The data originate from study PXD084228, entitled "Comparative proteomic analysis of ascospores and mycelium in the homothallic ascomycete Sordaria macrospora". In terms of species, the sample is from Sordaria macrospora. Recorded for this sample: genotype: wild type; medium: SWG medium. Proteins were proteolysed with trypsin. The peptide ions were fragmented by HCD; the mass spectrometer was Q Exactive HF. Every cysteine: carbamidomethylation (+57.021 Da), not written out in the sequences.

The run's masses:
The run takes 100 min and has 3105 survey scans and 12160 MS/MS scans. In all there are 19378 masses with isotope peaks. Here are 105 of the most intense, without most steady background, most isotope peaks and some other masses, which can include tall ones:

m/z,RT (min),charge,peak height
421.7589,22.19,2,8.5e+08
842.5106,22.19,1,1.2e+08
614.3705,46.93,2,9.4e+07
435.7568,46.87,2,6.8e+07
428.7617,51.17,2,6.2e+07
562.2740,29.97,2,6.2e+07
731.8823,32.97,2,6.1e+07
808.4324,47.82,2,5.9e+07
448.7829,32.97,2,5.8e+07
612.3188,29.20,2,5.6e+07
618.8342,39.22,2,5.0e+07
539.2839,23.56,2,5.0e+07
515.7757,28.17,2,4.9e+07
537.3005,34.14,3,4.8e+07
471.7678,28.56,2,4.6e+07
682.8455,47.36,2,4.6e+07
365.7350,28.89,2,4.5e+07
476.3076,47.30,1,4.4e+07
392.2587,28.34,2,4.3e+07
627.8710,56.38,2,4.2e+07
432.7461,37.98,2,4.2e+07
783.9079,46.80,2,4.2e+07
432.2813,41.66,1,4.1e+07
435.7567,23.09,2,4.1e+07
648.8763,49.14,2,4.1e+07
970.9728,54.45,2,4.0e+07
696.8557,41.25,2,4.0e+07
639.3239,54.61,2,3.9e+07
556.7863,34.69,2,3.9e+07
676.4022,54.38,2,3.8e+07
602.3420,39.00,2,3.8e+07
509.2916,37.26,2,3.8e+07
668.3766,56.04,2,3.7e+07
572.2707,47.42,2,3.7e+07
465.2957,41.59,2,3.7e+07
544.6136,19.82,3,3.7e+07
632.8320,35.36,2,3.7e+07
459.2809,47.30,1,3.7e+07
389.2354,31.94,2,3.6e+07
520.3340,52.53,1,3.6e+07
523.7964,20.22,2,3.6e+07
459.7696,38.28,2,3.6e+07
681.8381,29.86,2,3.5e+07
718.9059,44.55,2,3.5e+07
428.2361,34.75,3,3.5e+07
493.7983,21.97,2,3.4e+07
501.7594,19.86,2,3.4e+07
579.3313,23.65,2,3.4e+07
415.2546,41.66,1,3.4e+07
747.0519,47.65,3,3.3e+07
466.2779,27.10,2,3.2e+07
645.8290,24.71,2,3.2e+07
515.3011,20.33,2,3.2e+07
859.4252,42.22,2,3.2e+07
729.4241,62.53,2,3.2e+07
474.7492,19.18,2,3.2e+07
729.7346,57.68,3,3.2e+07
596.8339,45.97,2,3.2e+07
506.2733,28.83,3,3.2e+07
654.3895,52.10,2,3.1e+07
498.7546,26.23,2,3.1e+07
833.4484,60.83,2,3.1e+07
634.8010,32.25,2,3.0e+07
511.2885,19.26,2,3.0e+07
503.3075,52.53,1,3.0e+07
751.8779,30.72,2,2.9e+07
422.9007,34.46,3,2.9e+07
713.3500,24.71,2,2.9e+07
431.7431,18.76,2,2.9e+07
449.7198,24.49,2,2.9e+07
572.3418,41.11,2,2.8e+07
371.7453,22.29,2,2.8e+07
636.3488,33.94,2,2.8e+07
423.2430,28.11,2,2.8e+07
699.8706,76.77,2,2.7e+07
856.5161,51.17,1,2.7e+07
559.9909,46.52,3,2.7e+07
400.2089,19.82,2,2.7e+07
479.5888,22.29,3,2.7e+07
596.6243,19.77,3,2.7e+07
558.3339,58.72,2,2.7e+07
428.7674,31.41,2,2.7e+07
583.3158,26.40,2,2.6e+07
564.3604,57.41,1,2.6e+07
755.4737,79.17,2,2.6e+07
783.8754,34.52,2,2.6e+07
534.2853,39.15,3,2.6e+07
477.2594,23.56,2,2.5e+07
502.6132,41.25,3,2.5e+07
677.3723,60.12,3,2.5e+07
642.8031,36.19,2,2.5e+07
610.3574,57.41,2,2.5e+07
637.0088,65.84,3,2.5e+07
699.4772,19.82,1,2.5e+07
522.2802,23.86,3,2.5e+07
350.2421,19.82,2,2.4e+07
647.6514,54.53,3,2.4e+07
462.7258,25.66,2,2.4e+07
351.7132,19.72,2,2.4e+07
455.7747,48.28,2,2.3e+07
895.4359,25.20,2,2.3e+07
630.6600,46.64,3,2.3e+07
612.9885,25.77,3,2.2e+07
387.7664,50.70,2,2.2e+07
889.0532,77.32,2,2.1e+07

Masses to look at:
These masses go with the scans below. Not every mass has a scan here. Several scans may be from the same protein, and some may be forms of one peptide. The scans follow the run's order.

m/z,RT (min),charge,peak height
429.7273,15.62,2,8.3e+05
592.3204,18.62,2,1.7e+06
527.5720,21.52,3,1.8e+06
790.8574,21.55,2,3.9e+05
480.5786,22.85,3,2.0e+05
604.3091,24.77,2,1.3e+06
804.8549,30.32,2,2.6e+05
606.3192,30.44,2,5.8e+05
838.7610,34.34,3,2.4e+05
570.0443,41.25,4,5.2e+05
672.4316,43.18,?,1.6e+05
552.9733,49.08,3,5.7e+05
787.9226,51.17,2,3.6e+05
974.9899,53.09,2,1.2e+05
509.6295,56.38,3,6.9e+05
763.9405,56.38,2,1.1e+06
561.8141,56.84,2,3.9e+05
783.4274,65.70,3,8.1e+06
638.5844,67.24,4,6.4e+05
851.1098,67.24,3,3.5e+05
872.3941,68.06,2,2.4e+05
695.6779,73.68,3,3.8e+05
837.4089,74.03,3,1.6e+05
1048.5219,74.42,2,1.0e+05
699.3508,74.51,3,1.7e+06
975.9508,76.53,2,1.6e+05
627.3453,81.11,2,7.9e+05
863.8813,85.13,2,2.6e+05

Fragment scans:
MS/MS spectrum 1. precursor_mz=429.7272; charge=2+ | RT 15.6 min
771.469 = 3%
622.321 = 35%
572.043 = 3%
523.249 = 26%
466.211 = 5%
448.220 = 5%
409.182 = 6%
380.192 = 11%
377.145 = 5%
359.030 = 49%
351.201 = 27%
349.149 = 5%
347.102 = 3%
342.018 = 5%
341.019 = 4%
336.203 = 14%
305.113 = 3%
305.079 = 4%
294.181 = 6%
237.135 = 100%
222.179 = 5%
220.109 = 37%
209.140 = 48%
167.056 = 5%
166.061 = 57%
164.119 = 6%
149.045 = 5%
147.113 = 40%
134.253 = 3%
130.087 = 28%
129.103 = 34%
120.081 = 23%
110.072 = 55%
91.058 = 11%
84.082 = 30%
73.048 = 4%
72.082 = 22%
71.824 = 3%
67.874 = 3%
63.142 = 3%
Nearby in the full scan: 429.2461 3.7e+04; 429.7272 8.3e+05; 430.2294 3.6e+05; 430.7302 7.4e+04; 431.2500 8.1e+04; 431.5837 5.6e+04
Candidates, best first:
1. VHVGDGFK - near certain
From: PABS domain-containing protein (SMACR_06606, A0A8S8ZQ55)
Explained peaks: 72.082 immonium V, 84.082 immonium K-17, 110.072 immonium H, 120.081 immonium F, 129.103 y1-18, 130.087 y1-17, 147.113 y1, 209.140 a2, 237.135 b2, 294.181 y2, 336.203 b3, 351.201 y3, 377.145 int(GDGF), 380.192 y7^2, 409.182 int(HVGD), 448.220 y4-18, 523.249 y5, 622.321 y6

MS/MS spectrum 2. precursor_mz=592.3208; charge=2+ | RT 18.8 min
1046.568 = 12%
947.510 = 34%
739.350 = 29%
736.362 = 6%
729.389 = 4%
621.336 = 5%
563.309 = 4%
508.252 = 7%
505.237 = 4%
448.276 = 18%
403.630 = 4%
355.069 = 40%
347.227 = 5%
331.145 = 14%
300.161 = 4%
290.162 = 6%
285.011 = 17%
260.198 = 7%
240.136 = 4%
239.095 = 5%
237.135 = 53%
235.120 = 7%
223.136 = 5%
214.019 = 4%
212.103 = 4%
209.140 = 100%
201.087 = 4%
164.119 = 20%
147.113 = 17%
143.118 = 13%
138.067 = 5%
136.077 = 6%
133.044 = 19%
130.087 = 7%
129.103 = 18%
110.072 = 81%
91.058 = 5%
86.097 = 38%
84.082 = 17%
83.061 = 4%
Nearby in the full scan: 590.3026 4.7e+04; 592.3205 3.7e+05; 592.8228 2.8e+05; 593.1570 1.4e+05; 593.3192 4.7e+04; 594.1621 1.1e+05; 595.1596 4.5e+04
Candidates, best first:
1. HVAEAIDTSLK - near certain
From: NADP-dependent oxidoreductase domain-containing protein (SMACR_01090, A0A8S8ZGU4)
Explained peaks: 84.082 immonium K-17, 86.097 immonium L/I, 110.072 immonium H, 129.103 y1-18, 130.087 y1-17, 147.113 y1, 201.087 int(AE), 209.140 a2, 237.135 b2, 260.198 y2, 290.162 b3-18, 347.227 y3, 448.276 y4, 508.252 b5, 563.309 y5, 621.336 b6, 736.362 b7, 947.510 y9, 1046.568 y10

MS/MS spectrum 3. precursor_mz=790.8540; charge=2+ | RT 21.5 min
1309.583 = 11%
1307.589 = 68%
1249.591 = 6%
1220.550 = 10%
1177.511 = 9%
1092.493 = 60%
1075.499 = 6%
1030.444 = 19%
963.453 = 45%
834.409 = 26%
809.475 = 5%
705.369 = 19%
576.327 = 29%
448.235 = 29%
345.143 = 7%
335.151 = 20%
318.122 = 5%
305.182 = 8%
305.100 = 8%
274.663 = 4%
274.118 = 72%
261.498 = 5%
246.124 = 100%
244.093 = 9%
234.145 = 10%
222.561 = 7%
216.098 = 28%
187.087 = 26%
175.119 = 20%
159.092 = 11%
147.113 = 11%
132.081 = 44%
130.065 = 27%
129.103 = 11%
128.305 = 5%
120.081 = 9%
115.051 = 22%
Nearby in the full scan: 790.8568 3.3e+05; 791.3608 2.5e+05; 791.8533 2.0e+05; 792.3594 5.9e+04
Candidates, best first:
1. SWSQEEEEKLCR - near certain
From: PABS domain-containing protein (SMACR_06606, A0A8S8ZQ55)
Explained peaks: 159.092 immonium W, 175.119 y1, 216.098 int(SQ), 246.124 a2, 274.118 b2, 318.122 y2-17, 335.151 y2, 448.235 y3, 576.327 y4, 705.369 y5, 834.409 y6, 963.453 y7, 1092.493 y8, 1220.550 y9, 1307.589 y10

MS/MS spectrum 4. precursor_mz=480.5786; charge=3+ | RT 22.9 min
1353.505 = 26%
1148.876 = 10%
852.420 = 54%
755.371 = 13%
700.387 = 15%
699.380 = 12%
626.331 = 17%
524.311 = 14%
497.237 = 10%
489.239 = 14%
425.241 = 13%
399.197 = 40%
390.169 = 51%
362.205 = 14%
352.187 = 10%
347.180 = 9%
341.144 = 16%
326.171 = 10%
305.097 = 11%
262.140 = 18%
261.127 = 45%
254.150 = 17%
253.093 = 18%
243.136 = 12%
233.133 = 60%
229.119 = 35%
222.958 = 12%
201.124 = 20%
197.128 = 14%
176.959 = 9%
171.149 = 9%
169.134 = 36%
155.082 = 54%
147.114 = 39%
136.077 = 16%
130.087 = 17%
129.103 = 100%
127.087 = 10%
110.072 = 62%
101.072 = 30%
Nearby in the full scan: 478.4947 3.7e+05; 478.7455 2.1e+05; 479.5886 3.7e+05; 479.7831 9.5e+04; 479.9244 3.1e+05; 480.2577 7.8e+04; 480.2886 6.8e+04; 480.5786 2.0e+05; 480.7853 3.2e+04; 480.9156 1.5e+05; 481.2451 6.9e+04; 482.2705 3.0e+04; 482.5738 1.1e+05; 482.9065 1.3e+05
Candidates, best first:
1. M[Oxidation]LEVVPENIHDK - near certain
From: Fructose-1,6-bisphosphatase (SMACR_03433, A0A8S8ZIH3)
Explained peaks: 110.072 immonium H, 129.103 y1-18, 130.087 y1-17, 147.114 y1, 197.128 b2-64, 201.124 int(EV-28), 229.119 int(EV), 233.133 a2, 243.136 int(LE), 253.093 int(HD), 261.127 b2, 262.140 y2, 326.171 b3-64, 341.144 int(PEN), 390.169 b3, 399.197 y3, 425.241 b4-64, 489.239 b4, 524.311 b5-64, 626.331 y5, 755.371 y6, 852.420 y7

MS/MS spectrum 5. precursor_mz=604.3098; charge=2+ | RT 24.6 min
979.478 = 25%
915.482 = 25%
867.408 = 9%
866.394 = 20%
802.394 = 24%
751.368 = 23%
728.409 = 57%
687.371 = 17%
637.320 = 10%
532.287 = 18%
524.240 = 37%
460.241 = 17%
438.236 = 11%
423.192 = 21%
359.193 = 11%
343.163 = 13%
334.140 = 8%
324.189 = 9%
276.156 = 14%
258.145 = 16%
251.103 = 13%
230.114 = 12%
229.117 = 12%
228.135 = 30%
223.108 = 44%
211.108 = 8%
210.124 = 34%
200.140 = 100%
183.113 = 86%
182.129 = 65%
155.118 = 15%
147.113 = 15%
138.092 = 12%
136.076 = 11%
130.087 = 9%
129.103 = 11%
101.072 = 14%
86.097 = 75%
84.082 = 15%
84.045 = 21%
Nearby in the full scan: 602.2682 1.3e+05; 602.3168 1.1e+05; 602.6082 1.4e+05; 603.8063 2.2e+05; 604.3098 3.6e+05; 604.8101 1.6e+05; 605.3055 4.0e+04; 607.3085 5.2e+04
Candidates, best first:
1. QVLDNLTM[Oxidation]EK selected as M+1 - very likely
From: Keratin, type I cytoskeletal 9 (KRT9, P35527, Homo sapiens) (or a close relative), a common contaminant
Explained peaks: 84.045 immonium E-18, 84.082 immonium K-17, 86.097 immonium L/I, 101.072 a1, 129.103 y1-18, 130.087 y1-17, 147.113 y1, 200.140 a2, 210.124 b2-18, 211.108 b2-17, 228.135 b2, 229.117 int(LD), 258.145 y2-18, 276.156 y2, 324.189 b3-17, 343.163 int(LDN), 359.193 y3-64, 423.192 y3, 438.236 b4-18, 460.241 y4-64, 524.240 y4, 637.320 y5, 687.371 y6-64, 751.368 y6, 802.394 y7-64, 866.394 y7, 915.482 y8-64, 979.478 y8

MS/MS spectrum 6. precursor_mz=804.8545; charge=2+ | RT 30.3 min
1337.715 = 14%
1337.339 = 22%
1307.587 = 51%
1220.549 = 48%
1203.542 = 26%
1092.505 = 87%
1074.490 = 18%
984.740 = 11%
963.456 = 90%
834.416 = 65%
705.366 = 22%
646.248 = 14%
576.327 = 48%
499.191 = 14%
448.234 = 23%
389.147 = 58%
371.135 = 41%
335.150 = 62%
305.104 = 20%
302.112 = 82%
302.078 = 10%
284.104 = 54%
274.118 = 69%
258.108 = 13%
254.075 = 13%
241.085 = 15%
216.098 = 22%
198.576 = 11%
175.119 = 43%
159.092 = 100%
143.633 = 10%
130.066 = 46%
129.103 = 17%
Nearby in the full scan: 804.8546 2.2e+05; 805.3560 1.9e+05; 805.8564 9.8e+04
Against scan 3, the neutral mass is about 28.00 Da heavier. The peaks in common include scan 3's y3, y4, y5, y6, y7, y8, y9 and y10. Moved by the same mass: that scan's b2 to 302.112.
Candidates, best first:
1. [Formyl]-SWSQEEEEKLCR - very likely
From: PABS domain-containing protein (SMACR_06606, A0A8S8ZQ55)
Explained peaks: 159.092 immonium W, 175.119 y1, 216.098 int(SQ), 258.108 int(QE), 274.118 a2, 284.104 b2-18, 302.112 b2, 335.150 y2, 371.135 b3-18, 389.147 b3, 448.234 y3, 499.191 b4-18, 576.327 y4, 646.248 b5, 705.366 y5, 834.416 y6, 963.456 y7, 1074.490 y8-18, 1092.505 y8, 1203.542 y9-17, 1220.549 y9, 1307.587 y10

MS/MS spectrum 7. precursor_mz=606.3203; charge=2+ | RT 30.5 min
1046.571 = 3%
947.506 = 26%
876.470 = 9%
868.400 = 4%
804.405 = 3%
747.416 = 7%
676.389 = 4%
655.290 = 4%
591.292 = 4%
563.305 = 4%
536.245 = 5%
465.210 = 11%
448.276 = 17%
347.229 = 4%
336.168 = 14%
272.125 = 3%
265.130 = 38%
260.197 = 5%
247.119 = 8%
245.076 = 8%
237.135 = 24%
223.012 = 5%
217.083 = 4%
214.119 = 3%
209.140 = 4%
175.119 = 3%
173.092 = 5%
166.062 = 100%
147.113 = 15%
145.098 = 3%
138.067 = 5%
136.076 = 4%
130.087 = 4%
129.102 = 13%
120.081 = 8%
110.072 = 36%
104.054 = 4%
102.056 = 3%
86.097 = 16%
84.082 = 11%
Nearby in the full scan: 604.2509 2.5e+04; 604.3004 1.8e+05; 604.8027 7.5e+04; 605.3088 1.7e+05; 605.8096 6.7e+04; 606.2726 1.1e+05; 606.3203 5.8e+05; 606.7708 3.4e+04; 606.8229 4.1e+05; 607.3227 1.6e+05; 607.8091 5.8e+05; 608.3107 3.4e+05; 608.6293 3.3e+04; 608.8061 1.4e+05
Relative to scan 2, this peptide measures about 28.00 Da heavier. The peaks in common include that scan's y1, y2, y3, y4, y5, y9 and y10. Shifted by that mass: scan 2's b2 to 265.130, b5 to 536.245.
Candidates, best first:
1. [Formyl]-HVAEAIDTSLK - very likely
From: NADP-dependent oxidoreductase domain-containing protein (SMACR_01090, A0A8S8ZGU4)
Explained peaks: 84.082 immonium K-17, 86.097 immonium L/I, 102.056 immonium E, 110.072 immonium H, 129.102 y1-18, 130.087 y1-17, 138.067 a1, 147.113 y1, 166.062 b1, 217.083 int(DT), 237.135 a2, 247.119 b2-18, 260.197 y2, 265.130 b2, 272.125 int(AEA), 336.168 b3, 347.229 y3, 448.276 y4, 465.210 b4, 536.245 b5, 563.305 y5, 676.389 y6, 876.470 y8, 947.506 y9, 1046.571 y10

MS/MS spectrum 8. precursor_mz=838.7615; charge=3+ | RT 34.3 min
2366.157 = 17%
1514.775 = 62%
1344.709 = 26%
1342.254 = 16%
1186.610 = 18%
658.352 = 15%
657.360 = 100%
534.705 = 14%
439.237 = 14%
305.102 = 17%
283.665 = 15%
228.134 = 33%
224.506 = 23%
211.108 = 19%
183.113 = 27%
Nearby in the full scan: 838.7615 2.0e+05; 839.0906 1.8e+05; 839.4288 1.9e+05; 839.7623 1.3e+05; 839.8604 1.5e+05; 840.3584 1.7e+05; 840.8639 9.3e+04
Candidates, best first:
1. LNTGAEM[Oxidation]PAVGLGTWQSKPGQVEK - toss-up
From: NADP-dependent oxidoreductase domain-containing protein (SMACR_01090, A0A8S8ZGU4), if the peptide is right
Explained peaks: 211.108 b2-17, 228.134 b2, 439.237 b5-18, 657.360 y6, 1186.610 y10, 1344.709 y12, 1514.775 y14

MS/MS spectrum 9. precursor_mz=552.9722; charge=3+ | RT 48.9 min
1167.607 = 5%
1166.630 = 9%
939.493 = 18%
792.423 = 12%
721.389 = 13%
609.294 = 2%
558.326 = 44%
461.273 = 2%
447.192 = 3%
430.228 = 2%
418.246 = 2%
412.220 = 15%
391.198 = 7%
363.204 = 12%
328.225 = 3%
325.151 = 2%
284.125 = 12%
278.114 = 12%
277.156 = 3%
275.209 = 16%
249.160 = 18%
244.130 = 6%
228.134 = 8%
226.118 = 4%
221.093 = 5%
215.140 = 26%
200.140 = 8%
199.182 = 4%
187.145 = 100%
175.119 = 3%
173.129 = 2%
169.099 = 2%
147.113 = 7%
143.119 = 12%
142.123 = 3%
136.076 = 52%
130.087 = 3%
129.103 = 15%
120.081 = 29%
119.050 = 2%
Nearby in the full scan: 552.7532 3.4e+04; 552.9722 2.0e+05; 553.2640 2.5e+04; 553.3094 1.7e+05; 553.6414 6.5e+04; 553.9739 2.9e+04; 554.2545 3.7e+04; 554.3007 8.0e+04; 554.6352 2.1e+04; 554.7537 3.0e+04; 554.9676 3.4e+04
Candidates, best first:
1. TLLYGGIFAYPADKK - near certain
From: Fructose-1,6-bisphosphatase (SMACR_03433, A0A8S8ZIH3)
Explained peaks: 120.081 immonium F, 129.103 y1-18, 130.087 y1-17, 136.076 immonium Y, 147.113 y1, 169.099 int(PA), 187.145 a2, 215.140 b2, 221.093 int(YG), 228.134 int(GGI), 244.130 int(DK), 249.160 int(LY-28), 275.209 y2, 277.156 int(LY), 278.114 int(YGG), 284.125 int(PAD), 328.225 b3, 391.198 int(LYGG), 412.220 int(PADK), 447.192 int(YPAD), 461.273 y4, 558.326 y5, 721.389 y6, 792.423 y7, 939.493 y8, 1166.630 y11

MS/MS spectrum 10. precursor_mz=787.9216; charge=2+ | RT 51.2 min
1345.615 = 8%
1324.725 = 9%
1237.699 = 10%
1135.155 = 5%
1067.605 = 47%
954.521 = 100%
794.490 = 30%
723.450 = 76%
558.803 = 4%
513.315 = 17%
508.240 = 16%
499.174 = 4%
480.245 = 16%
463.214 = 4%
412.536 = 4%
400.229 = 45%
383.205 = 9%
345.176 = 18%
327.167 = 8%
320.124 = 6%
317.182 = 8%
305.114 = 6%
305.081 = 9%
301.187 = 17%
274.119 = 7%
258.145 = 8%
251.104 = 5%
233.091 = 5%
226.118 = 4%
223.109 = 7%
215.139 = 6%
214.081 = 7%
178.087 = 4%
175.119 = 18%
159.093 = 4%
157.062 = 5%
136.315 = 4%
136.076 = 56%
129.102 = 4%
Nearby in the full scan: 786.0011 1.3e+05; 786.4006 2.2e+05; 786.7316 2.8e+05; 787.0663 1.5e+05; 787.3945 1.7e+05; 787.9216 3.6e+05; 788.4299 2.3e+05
Candidates, best first:
1. YSSGLICAPILPQR - near certain
From: 3,4-dihydroxy-2-butanone 4-phosphate synthase (SMACR_07909, A0A8S8ZRS2)
Explained peaks: 136.076 immonium Y, 175.119 y1, 223.109 a2, 226.118 int(PQ), 233.091 b2-18, 251.104 b2, 258.145 int(SGL), 274.119 int(IC), 320.124 b3-18, 345.176 int(SSGL), 383.205 y3-17, 400.229 y3, 480.245 a5, 508.240 b5, 513.315 y4, 723.450 y6, 794.490 y7, 954.521 y8, 1067.605 y9, 1237.699 y11, 1324.725 y12

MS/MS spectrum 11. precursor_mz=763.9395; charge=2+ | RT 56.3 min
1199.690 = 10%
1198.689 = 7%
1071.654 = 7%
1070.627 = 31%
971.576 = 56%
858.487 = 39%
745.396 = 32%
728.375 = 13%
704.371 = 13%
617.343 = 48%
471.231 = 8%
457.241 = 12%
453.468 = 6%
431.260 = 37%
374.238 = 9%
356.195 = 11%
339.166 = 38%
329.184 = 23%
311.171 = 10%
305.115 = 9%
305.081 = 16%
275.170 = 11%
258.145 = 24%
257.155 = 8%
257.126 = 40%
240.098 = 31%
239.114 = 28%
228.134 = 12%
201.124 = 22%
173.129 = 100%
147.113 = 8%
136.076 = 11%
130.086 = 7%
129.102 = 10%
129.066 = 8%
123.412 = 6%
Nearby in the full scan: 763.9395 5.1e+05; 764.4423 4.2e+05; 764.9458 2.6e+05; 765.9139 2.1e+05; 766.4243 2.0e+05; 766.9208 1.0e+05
Candidates, best first:
1. TVQQVLLQWGVQK - near certain
From: NADP-dependent oxidoreductase domain-containing protein (SMACR_01090, A0A8S8ZGU4)
Explained peaks: 129.102 y1-18, 130.086 y1-17, 147.113 y1, 173.129 a2, 201.124 b2, 228.134 int(VQ), 257.126 int(QQ), 258.145 y2-17, 275.170 y2, 311.171 b3-18, 329.184 b3, 356.195 int(VQQ), 374.238 y3, 431.260 y4, 457.241 b4, 471.231 int(QWGV), 617.343 y5, 728.375 y6-17, 745.396 y6, 858.487 y7, 971.576 y8, 1070.627 y9, 1198.689 y10, 1199.690 y10 M+1

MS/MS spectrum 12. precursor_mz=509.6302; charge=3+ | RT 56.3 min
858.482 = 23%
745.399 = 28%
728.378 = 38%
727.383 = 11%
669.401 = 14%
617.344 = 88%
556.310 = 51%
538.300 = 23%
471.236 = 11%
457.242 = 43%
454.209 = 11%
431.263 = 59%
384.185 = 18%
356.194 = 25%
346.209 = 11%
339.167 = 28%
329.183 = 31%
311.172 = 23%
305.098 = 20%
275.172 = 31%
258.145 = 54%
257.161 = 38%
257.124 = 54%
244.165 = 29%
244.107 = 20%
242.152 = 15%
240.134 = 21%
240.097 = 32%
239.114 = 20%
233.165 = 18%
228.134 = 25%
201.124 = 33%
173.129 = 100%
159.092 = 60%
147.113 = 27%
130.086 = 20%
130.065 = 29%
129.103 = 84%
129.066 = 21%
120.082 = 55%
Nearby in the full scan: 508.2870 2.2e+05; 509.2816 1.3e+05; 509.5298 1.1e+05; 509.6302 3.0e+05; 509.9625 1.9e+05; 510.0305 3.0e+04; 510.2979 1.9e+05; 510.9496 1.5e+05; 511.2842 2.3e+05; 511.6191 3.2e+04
The same neutral mass as scan 11, in a different charge state and at about the same time. Recurring here: scan 11's b3, b4, y1, y2, y4, y5, y6 and y7.
Candidates, best first:
1. TVQQVLLQWGVQK - near certain
From: NADP-dependent oxidoreductase domain-containing protein (SMACR_01090, A0A8S8ZGU4)
Explained peaks: 129.103 y1-18, 130.086 y1-17, 147.113 y1, 159.092 immonium W, 173.129 a2, 201.124 b2, 228.134 int(VQ), 242.152 int(LQ), 244.107 int(WG), 257.124 int(QQ), 257.161 y2-18, 258.145 y2-17, 275.172 y2, 311.172 b3-18, 329.183 b3, 356.194 int(VQQ), 431.263 y4, 457.242 b4, 471.236 int(QWGV), 538.300 b5-18, 556.310 b5, 617.344 y5, 669.401 b6, 728.378 y6-17, 745.399 y6, 858.482 y7

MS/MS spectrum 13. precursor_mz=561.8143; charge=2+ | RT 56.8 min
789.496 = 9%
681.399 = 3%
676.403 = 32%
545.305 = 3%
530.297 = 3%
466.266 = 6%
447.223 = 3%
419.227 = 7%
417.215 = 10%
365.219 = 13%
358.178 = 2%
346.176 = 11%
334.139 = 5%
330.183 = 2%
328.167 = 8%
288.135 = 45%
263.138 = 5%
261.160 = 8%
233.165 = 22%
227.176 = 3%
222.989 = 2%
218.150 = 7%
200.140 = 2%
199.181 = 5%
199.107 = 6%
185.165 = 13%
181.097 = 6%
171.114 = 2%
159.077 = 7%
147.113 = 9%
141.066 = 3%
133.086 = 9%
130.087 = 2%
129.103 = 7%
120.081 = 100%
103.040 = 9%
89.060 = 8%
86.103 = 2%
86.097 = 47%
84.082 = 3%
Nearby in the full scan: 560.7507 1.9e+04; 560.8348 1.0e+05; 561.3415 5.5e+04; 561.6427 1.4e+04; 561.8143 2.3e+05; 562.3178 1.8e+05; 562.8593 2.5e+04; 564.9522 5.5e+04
Candidates, best first:
1. [Formyl]-ASFILPTFAK - long shot
From: PABS domain-containing protein (SMACR_06606, A0A8S8ZQ55), if the peptide is right
Explained peaks: 84.082 immonium K-17, 86.097 immonium L/I, 120.081 immonium F, 129.103 y1-18, 130.087 y1-17, 147.113 y1, 159.077 a2, 171.114 int(PT-28), 181.097 int(PT-18), 199.107 int(PT), 199.181 int(IL-28), 200.140 y2-18, 218.150 y2, 227.176 int(IL), 233.165 int(FI-28), 261.160 int(FI), 328.167 int(PTF-18), 334.139 b3, 346.176 int(PTF), 365.219 y3, 417.215 int(PTFA), 419.227 a4, 447.223 b4, 466.266 y4, 545.305 y5-18, 676.403 y6, 789.496 y7

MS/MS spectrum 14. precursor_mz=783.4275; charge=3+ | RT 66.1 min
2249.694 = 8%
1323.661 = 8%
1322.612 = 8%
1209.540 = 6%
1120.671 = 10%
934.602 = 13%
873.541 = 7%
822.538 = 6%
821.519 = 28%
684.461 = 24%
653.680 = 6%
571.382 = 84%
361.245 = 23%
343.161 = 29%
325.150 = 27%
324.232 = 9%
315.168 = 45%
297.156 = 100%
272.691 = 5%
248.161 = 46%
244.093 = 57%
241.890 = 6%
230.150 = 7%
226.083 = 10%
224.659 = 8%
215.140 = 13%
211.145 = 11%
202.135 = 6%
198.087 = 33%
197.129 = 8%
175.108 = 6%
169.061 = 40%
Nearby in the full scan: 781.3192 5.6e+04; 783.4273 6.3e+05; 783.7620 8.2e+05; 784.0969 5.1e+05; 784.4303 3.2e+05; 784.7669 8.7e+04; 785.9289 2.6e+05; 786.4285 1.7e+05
Candidates, best first:
1. EGGVITTQAENQWLHLPLITK - very likely
From: PABS domain-containing protein (SMACR_06606, A0A8S8ZQ55)
Explained peaks: 169.061 b2-18, 197.129 int(IT-18), 211.145 int(LP), 215.140 int(IT), 226.083 b3-18, 230.150 y2-18, 244.093 b3, 248.161 y2, 315.168 a4, 325.150 b4-18, 343.161 b4, 361.245 y3, 571.382 y5, 684.461 y6, 821.519 y7, 934.602 y8, 1120.671 y9

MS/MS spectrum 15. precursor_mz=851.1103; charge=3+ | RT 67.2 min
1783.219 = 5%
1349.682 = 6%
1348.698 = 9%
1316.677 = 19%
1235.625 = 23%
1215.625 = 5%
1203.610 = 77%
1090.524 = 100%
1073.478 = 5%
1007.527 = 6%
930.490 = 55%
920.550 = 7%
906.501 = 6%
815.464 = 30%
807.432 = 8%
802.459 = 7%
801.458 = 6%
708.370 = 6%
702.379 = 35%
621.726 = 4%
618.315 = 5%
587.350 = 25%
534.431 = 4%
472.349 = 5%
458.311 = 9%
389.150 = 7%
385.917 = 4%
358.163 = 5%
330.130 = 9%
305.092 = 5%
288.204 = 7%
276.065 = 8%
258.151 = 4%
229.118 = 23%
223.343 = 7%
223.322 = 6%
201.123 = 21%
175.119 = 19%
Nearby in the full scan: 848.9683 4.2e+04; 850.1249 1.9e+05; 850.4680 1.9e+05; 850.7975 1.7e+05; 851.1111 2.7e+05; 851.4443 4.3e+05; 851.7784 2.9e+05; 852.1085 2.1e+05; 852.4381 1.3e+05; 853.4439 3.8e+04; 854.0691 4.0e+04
Candidates, best first:
1. EVVKHDVVEEAILCDIDEAVIR - near certain
From: PABS domain-containing protein (SMACR_06606, A0A8S8ZQ55)
Explained peaks: 175.119 y1, 201.123 a2, 229.118 b2, 276.065 int(CD), 288.204 y2, 330.130 int(EEA), 358.163 int(VEE), 389.150 int(LCD), 458.311 y4, 587.350 y5, 618.315 b11^2, 702.379 y6, 708.370 b6, 807.432 b7, 815.464 y7, 906.501 b8, 930.490 y8, 1073.478 y9-17, 1090.524 y9, 1203.610 y10, 1235.625 b11, 1316.677 y11, 1348.698 b12

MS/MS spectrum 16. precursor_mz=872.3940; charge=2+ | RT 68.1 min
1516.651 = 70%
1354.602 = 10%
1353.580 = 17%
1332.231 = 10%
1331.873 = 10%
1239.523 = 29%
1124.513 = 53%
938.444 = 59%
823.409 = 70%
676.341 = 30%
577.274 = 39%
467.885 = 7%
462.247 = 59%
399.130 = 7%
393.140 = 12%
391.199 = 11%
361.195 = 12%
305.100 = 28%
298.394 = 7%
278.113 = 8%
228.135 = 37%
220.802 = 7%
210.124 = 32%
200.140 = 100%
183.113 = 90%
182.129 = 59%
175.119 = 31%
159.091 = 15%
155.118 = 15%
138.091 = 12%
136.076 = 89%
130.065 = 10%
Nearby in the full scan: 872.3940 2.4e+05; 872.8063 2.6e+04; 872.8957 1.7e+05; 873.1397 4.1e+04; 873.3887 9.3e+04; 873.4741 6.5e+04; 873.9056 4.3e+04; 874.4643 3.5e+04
Candidates, best first:
1. QVYNDWDFVDTWR - near certain
From: NADP-dependent oxidoreductase domain-containing protein (SMACR_01090, A0A8S8ZGU4)
Explained peaks: 136.076 immonium Y, 159.091 immonium W, 175.119 y1, 200.140 a2, 210.124 b2-18, 228.135 b2, 278.113 int(YN), 361.195 y2, 391.199 b3, 393.140 int(YND), 462.247 y3, 577.274 y4, 676.341 y5, 823.409 y6, 938.444 y7, 1124.513 y8, 1353.580 y10, 1516.651 y11

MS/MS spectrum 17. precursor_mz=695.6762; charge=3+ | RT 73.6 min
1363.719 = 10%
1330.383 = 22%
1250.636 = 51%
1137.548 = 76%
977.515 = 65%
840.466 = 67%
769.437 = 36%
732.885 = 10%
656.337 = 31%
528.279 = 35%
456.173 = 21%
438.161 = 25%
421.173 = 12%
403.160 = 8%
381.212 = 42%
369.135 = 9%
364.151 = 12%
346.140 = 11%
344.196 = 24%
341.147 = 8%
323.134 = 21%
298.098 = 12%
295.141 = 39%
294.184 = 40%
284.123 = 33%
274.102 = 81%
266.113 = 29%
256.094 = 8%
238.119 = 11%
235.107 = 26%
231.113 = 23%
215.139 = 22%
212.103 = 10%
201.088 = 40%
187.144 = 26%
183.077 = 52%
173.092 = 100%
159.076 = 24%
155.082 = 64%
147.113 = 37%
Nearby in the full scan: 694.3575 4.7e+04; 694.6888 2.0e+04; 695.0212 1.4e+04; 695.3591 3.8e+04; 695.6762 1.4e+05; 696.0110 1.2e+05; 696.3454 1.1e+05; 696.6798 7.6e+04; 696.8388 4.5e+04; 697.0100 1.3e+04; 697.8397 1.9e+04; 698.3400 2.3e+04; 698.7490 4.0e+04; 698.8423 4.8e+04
Candidates, best first:
1. EATGDFTLLCHALQFSFK - near certain
From: Fructose-1,6-bisphosphatase (SMACR_03433, A0A8S8ZIH3)
Explained peaks: 147.113 y1, 159.076 int(TG), 173.092 a2, 183.077 b2-18, 187.144 int(TL-28), 201.088 b2, 215.139 int(TL), 235.107 int(FS), 256.094 int(TGD-18), 274.102 int(TGD), 284.123 b3-18, 294.184 y2, 298.098 int(CH), 341.147 b4-18, 346.140 int(DFT-18), 364.151 int(DFT), 369.135 int(CHA), 381.212 y3, 421.173 int(TGDF), 456.173 b5-18, 528.279 y4, 656.337 y5, 732.885 y12^2, 769.437 y6, 840.466 y7, 977.515 y8, 1137.548 y9, 1250.636 y10, 1363.719 y11

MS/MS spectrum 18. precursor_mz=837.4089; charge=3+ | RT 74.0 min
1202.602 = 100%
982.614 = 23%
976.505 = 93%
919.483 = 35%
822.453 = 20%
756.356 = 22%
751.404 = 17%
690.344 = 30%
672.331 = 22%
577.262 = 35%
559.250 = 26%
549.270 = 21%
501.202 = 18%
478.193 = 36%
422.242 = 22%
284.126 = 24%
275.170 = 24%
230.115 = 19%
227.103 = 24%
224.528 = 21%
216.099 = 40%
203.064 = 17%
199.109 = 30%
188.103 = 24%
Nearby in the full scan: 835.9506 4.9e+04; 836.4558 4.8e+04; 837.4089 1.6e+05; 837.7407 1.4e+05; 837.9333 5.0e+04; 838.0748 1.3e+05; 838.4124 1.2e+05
Candidates, best first:
1. NTFDVIITDSSDPEGPAESLFQK - very likely
From: PABS domain-containing protein (SMACR_06606, A0A8S8ZQ55)
Explained peaks: 188.103 a2, 199.109 int(PE-28), 203.064 int(DS), 216.099 b2, 227.103 int(PE), 275.170 y2, 284.126 int(PEG), 422.242 y3, 478.193 b4, 559.250 b5-18, 577.262 b5, 672.331 b6-18, 690.344 b6, 751.404 y6, 919.483 y8, 976.505 y9, 1202.602 y11

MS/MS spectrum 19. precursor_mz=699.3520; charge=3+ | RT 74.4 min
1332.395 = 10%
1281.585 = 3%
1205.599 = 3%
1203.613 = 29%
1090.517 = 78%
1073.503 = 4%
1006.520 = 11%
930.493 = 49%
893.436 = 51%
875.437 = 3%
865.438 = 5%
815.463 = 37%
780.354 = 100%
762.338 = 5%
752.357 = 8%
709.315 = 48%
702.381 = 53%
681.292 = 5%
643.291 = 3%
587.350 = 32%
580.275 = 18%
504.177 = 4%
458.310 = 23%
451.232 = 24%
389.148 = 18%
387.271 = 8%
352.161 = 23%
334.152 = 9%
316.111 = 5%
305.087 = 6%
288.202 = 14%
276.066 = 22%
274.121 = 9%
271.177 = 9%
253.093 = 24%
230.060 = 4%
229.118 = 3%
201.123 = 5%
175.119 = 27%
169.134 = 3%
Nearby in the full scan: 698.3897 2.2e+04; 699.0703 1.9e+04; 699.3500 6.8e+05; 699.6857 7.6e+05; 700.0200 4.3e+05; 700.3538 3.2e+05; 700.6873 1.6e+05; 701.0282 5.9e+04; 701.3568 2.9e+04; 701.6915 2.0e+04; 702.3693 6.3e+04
Against scan 15, the neutral mass is about 455.27 Da lighter. Recurring here: scan 15's y2, y4, y5, y6, y7, y8, y9 and y10. Moved by the same mass: scan 15's b6 to 253.093 (b2 here), b7 to 352.161 (b3 here), b8 to 451.232 (b4 here), b11 to 780.354 (b7 here), b12 to 893.436 (b8 here).
Candidates, best first:
1. HDVVEEAILCDIDEAVIR - near certain
From: PABS domain-containing protein (SMACR_06606, A0A8S8ZQ55)
Explained peaks: 175.119 y1, 201.123 int(VE-28), 229.118 int(VE), 253.093 b2, 271.177 y2-17, 274.121 int(LC), 276.066 int(CD), 288.202 y2, 334.152 b3-18, 352.161 b3, 387.271 y3, 389.148 int(LCD), 451.232 b4, 458.310 y4, 504.177 int(CDID), 580.275 b5, 587.350 y5, 702.381 y6, 709.315 b6, 752.357 a7, 762.338 b7-18, 780.354 b7, 815.463 y7, 865.438 a8, 875.437 b8-18, 893.436 b8, 930.493 y8, 1006.520 b9, 1073.503 y9-17, 1090.517 y9, 1203.613 y10, 1281.585 b11

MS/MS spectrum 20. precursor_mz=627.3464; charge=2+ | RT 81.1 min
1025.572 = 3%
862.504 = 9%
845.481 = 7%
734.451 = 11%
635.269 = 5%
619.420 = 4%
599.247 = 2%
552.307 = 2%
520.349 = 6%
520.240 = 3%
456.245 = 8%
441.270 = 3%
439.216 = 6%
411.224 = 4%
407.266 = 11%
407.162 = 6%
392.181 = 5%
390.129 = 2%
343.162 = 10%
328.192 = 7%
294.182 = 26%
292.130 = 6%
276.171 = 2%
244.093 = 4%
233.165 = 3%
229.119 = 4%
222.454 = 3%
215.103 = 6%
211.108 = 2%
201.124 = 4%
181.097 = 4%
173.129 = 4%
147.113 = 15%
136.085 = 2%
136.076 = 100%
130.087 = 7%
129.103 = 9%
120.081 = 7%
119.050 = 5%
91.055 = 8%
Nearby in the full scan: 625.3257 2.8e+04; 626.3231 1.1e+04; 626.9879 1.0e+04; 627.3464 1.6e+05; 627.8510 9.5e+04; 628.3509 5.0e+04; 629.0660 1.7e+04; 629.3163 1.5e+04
Candidates, best first:
1. [Formyl]-SLYQDVLIFK - very likely
From: PABS domain-containing protein (SMACR_06606, A0A8S8ZQ55)
Explained peaks: 120.081 immonium F, 129.103 y1-18, 130.087 y1-17, 136.076 immonium Y, 147.113 y1, 201.124 a2, 211.108 b2-18, 215.103 int(DV), 229.119 b2, 244.093 int(QD), 276.171 y2-18, 292.130 int(YQ), 294.182 y2, 343.162 int(QDV), 392.181 b3, 407.266 y3, 441.270 int(DVLI), 456.245 int(QDVL), 520.240 b4, 520.349 y4, 619.420 y5, 635.269 b5, 734.451 y6, 845.481 y7-17, 862.504 y7, 1025.572 y8

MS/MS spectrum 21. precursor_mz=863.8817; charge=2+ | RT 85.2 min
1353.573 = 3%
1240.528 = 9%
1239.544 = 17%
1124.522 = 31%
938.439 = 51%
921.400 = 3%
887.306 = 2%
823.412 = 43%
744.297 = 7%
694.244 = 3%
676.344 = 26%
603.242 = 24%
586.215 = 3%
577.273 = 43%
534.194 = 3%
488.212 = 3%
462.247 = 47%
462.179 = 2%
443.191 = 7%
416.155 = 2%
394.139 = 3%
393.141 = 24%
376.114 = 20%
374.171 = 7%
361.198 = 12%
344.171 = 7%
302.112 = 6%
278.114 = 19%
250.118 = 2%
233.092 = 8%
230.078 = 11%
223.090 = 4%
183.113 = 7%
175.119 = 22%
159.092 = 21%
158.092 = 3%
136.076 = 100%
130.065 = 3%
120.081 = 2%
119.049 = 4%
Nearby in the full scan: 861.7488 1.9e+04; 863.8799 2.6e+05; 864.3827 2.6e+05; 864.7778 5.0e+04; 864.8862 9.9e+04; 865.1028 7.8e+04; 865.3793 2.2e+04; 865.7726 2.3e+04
Compared with scan 16, this peptide measures about 17.02 Da lighter. Shared peaks include scan 16's y1, y2, y3, y4, y5, y6, y7 and y8. Moved by the same mass: scan 16's b3 to 374.171.
Candidates, best first:
1. [Gln->pyro-Glu]-QVYNDWDFVDTWR - near certain
From: NADP-dependent oxidoreductase domain-containing protein (SMACR_01090, A0A8S8ZGU4)
Explained peaks: 120.081 immonium F, 136.076 immonium Y, 158.092 y1-17, 159.092 immonium W, 175.119 y1, 183.113 a2, 230.078 int(ND), 250.118 int(YN-28), 278.114 int(YN), 302.112 int(DW), 344.171 y2-17, 361.198 y2, 374.171 b3, 393.141 int(YND), 416.155 int(NDW), 462.247 y3, 488.212 b4, 577.273 y4, 586.215 b5-17, 603.242 b5, 676.344 y5, 823.412 y6, 938.439 y7, 1124.522 y8, 1239.544 y9

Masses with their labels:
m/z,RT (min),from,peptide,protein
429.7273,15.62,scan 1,VHVGDGFK,PABS domain-containing protein (A0A8S8ZQ55)
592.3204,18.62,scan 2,HVAEAIDTSLK,NADP-dependent oxidoreductase domain-containing protein (A0A8S8ZGU4)
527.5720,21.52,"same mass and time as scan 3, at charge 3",SWSQEEEEKLCR,PABS domain-containing protein (A0A8S8ZQ55)
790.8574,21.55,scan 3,SWSQEEEEKLCR,PABS domain-containing protein (A0A8S8ZQ55)
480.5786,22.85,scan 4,M[Oxidation]LEVVPENIHDK,"Fructose-1,6-bisphosphatase (A0A8S8ZIH3)"
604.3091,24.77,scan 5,QVLDNLTM[Oxidation]EK selected as M+1,"KRT9 of Homo sapiens (or a close relative), a contaminant"
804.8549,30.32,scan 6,[Formyl]-SWSQEEEEKLCR,PABS domain-containing protein (A0A8S8ZQ55)
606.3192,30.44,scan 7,[Formyl]-HVAEAIDTSLK,NADP-dependent oxidoreductase domain-containing protein (A0A8S8ZGU4)
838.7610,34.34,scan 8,LNTGAEM[Oxidation]PAVGLGTWQSKPGQVEK (uncertain),"NADP-dependent oxidoreductase domain-containing protein (A0A8S8ZGU4), if the peptide is right"
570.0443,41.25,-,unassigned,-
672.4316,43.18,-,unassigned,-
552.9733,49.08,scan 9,TLLYGGIFAYPADKK,"Fructose-1,6-bisphosphatase (A0A8S8ZIH3)"
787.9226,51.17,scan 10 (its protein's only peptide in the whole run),YSSGLICAPILPQR,"3,4-dihydroxy-2-butanone 4-phosphate synthase (A0A8S8ZRS2) (rests on one peptide)"
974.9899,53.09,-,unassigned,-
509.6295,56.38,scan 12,TVQQVLLQWGVQK,NADP-dependent oxidoreductase domain-containing protein (A0A8S8ZGU4)
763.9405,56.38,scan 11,TVQQVLLQWGVQK,NADP-dependent oxidoreductase domain-containing protein (A0A8S8ZGU4)
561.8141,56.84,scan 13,[Formyl]-ASFILPTFAK (only a guess),"PABS domain-containing protein (A0A8S8ZQ55), if the peptide is right"
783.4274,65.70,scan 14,EGGVITTQAENQWLHLPLITK,PABS domain-containing protein (A0A8S8ZQ55)
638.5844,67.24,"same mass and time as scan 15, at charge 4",EVVKHDVVEEAILCDIDEAVIR,PABS domain-containing protein (A0A8S8ZQ55)
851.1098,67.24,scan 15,EVVKHDVVEEAILCDIDEAVIR,PABS domain-containing protein (A0A8S8ZQ55)
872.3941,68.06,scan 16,QVYNDWDFVDTWR,NADP-dependent oxidoreductase domain-containing protein (A0A8S8ZGU4)
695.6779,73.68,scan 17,EATGDFTLLCHALQFSFK,"Fructose-1,6-bisphosphatase (A0A8S8ZIH3)"
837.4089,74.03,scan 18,NTFDVIITDSSDPEGPAESLFQK,PABS domain-containing protein (A0A8S8ZQ55)
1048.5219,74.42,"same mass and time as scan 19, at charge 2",HDVVEEAILCDIDEAVIR,PABS domain-containing protein (A0A8S8ZQ55)
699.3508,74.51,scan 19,HDVVEEAILCDIDEAVIR,PABS domain-containing protein (A0A8S8ZQ55)
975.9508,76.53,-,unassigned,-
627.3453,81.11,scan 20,[Formyl]-SLYQDVLIFK,PABS domain-containing protein (A0A8S8ZQ55)
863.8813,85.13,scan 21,[Gln->pyro-Glu]-QVYNDWDFVDTWR,NADP-dependent oxidoreductase domain-containing protein (A0A8S8ZGU4)

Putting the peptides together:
- Scans 1, 3, 6, 14, 15, 18, 19 and 20: 7 peptides of PABS domain-containing protein (SMACR_06606, A0A8S8ZQ55). These scans cover residues 39-48, 103-124, 144-151, 158-180, 192-212 and 258-269 of its 291 residues. Scan 13 may belong here too.
- Scans 2, 7, 11, 12, 16 and 21: 3 peptides of NADP-dependent oxidoreductase domain-containing protein (SMACR_01090, A0A8S8ZGU4). These scans cover residues 112-122, 147-159 and 252-264 of its 326 residues. Scan 8 may belong here too.
- Scans 4, 9 and 17: 3 peptides of Fructose-1,6-bisphosphatase (SMACR_03433, A0A8S8ZIH3). These scans cover residues 38-55, 271-285 and 319-330 of its 351 residues.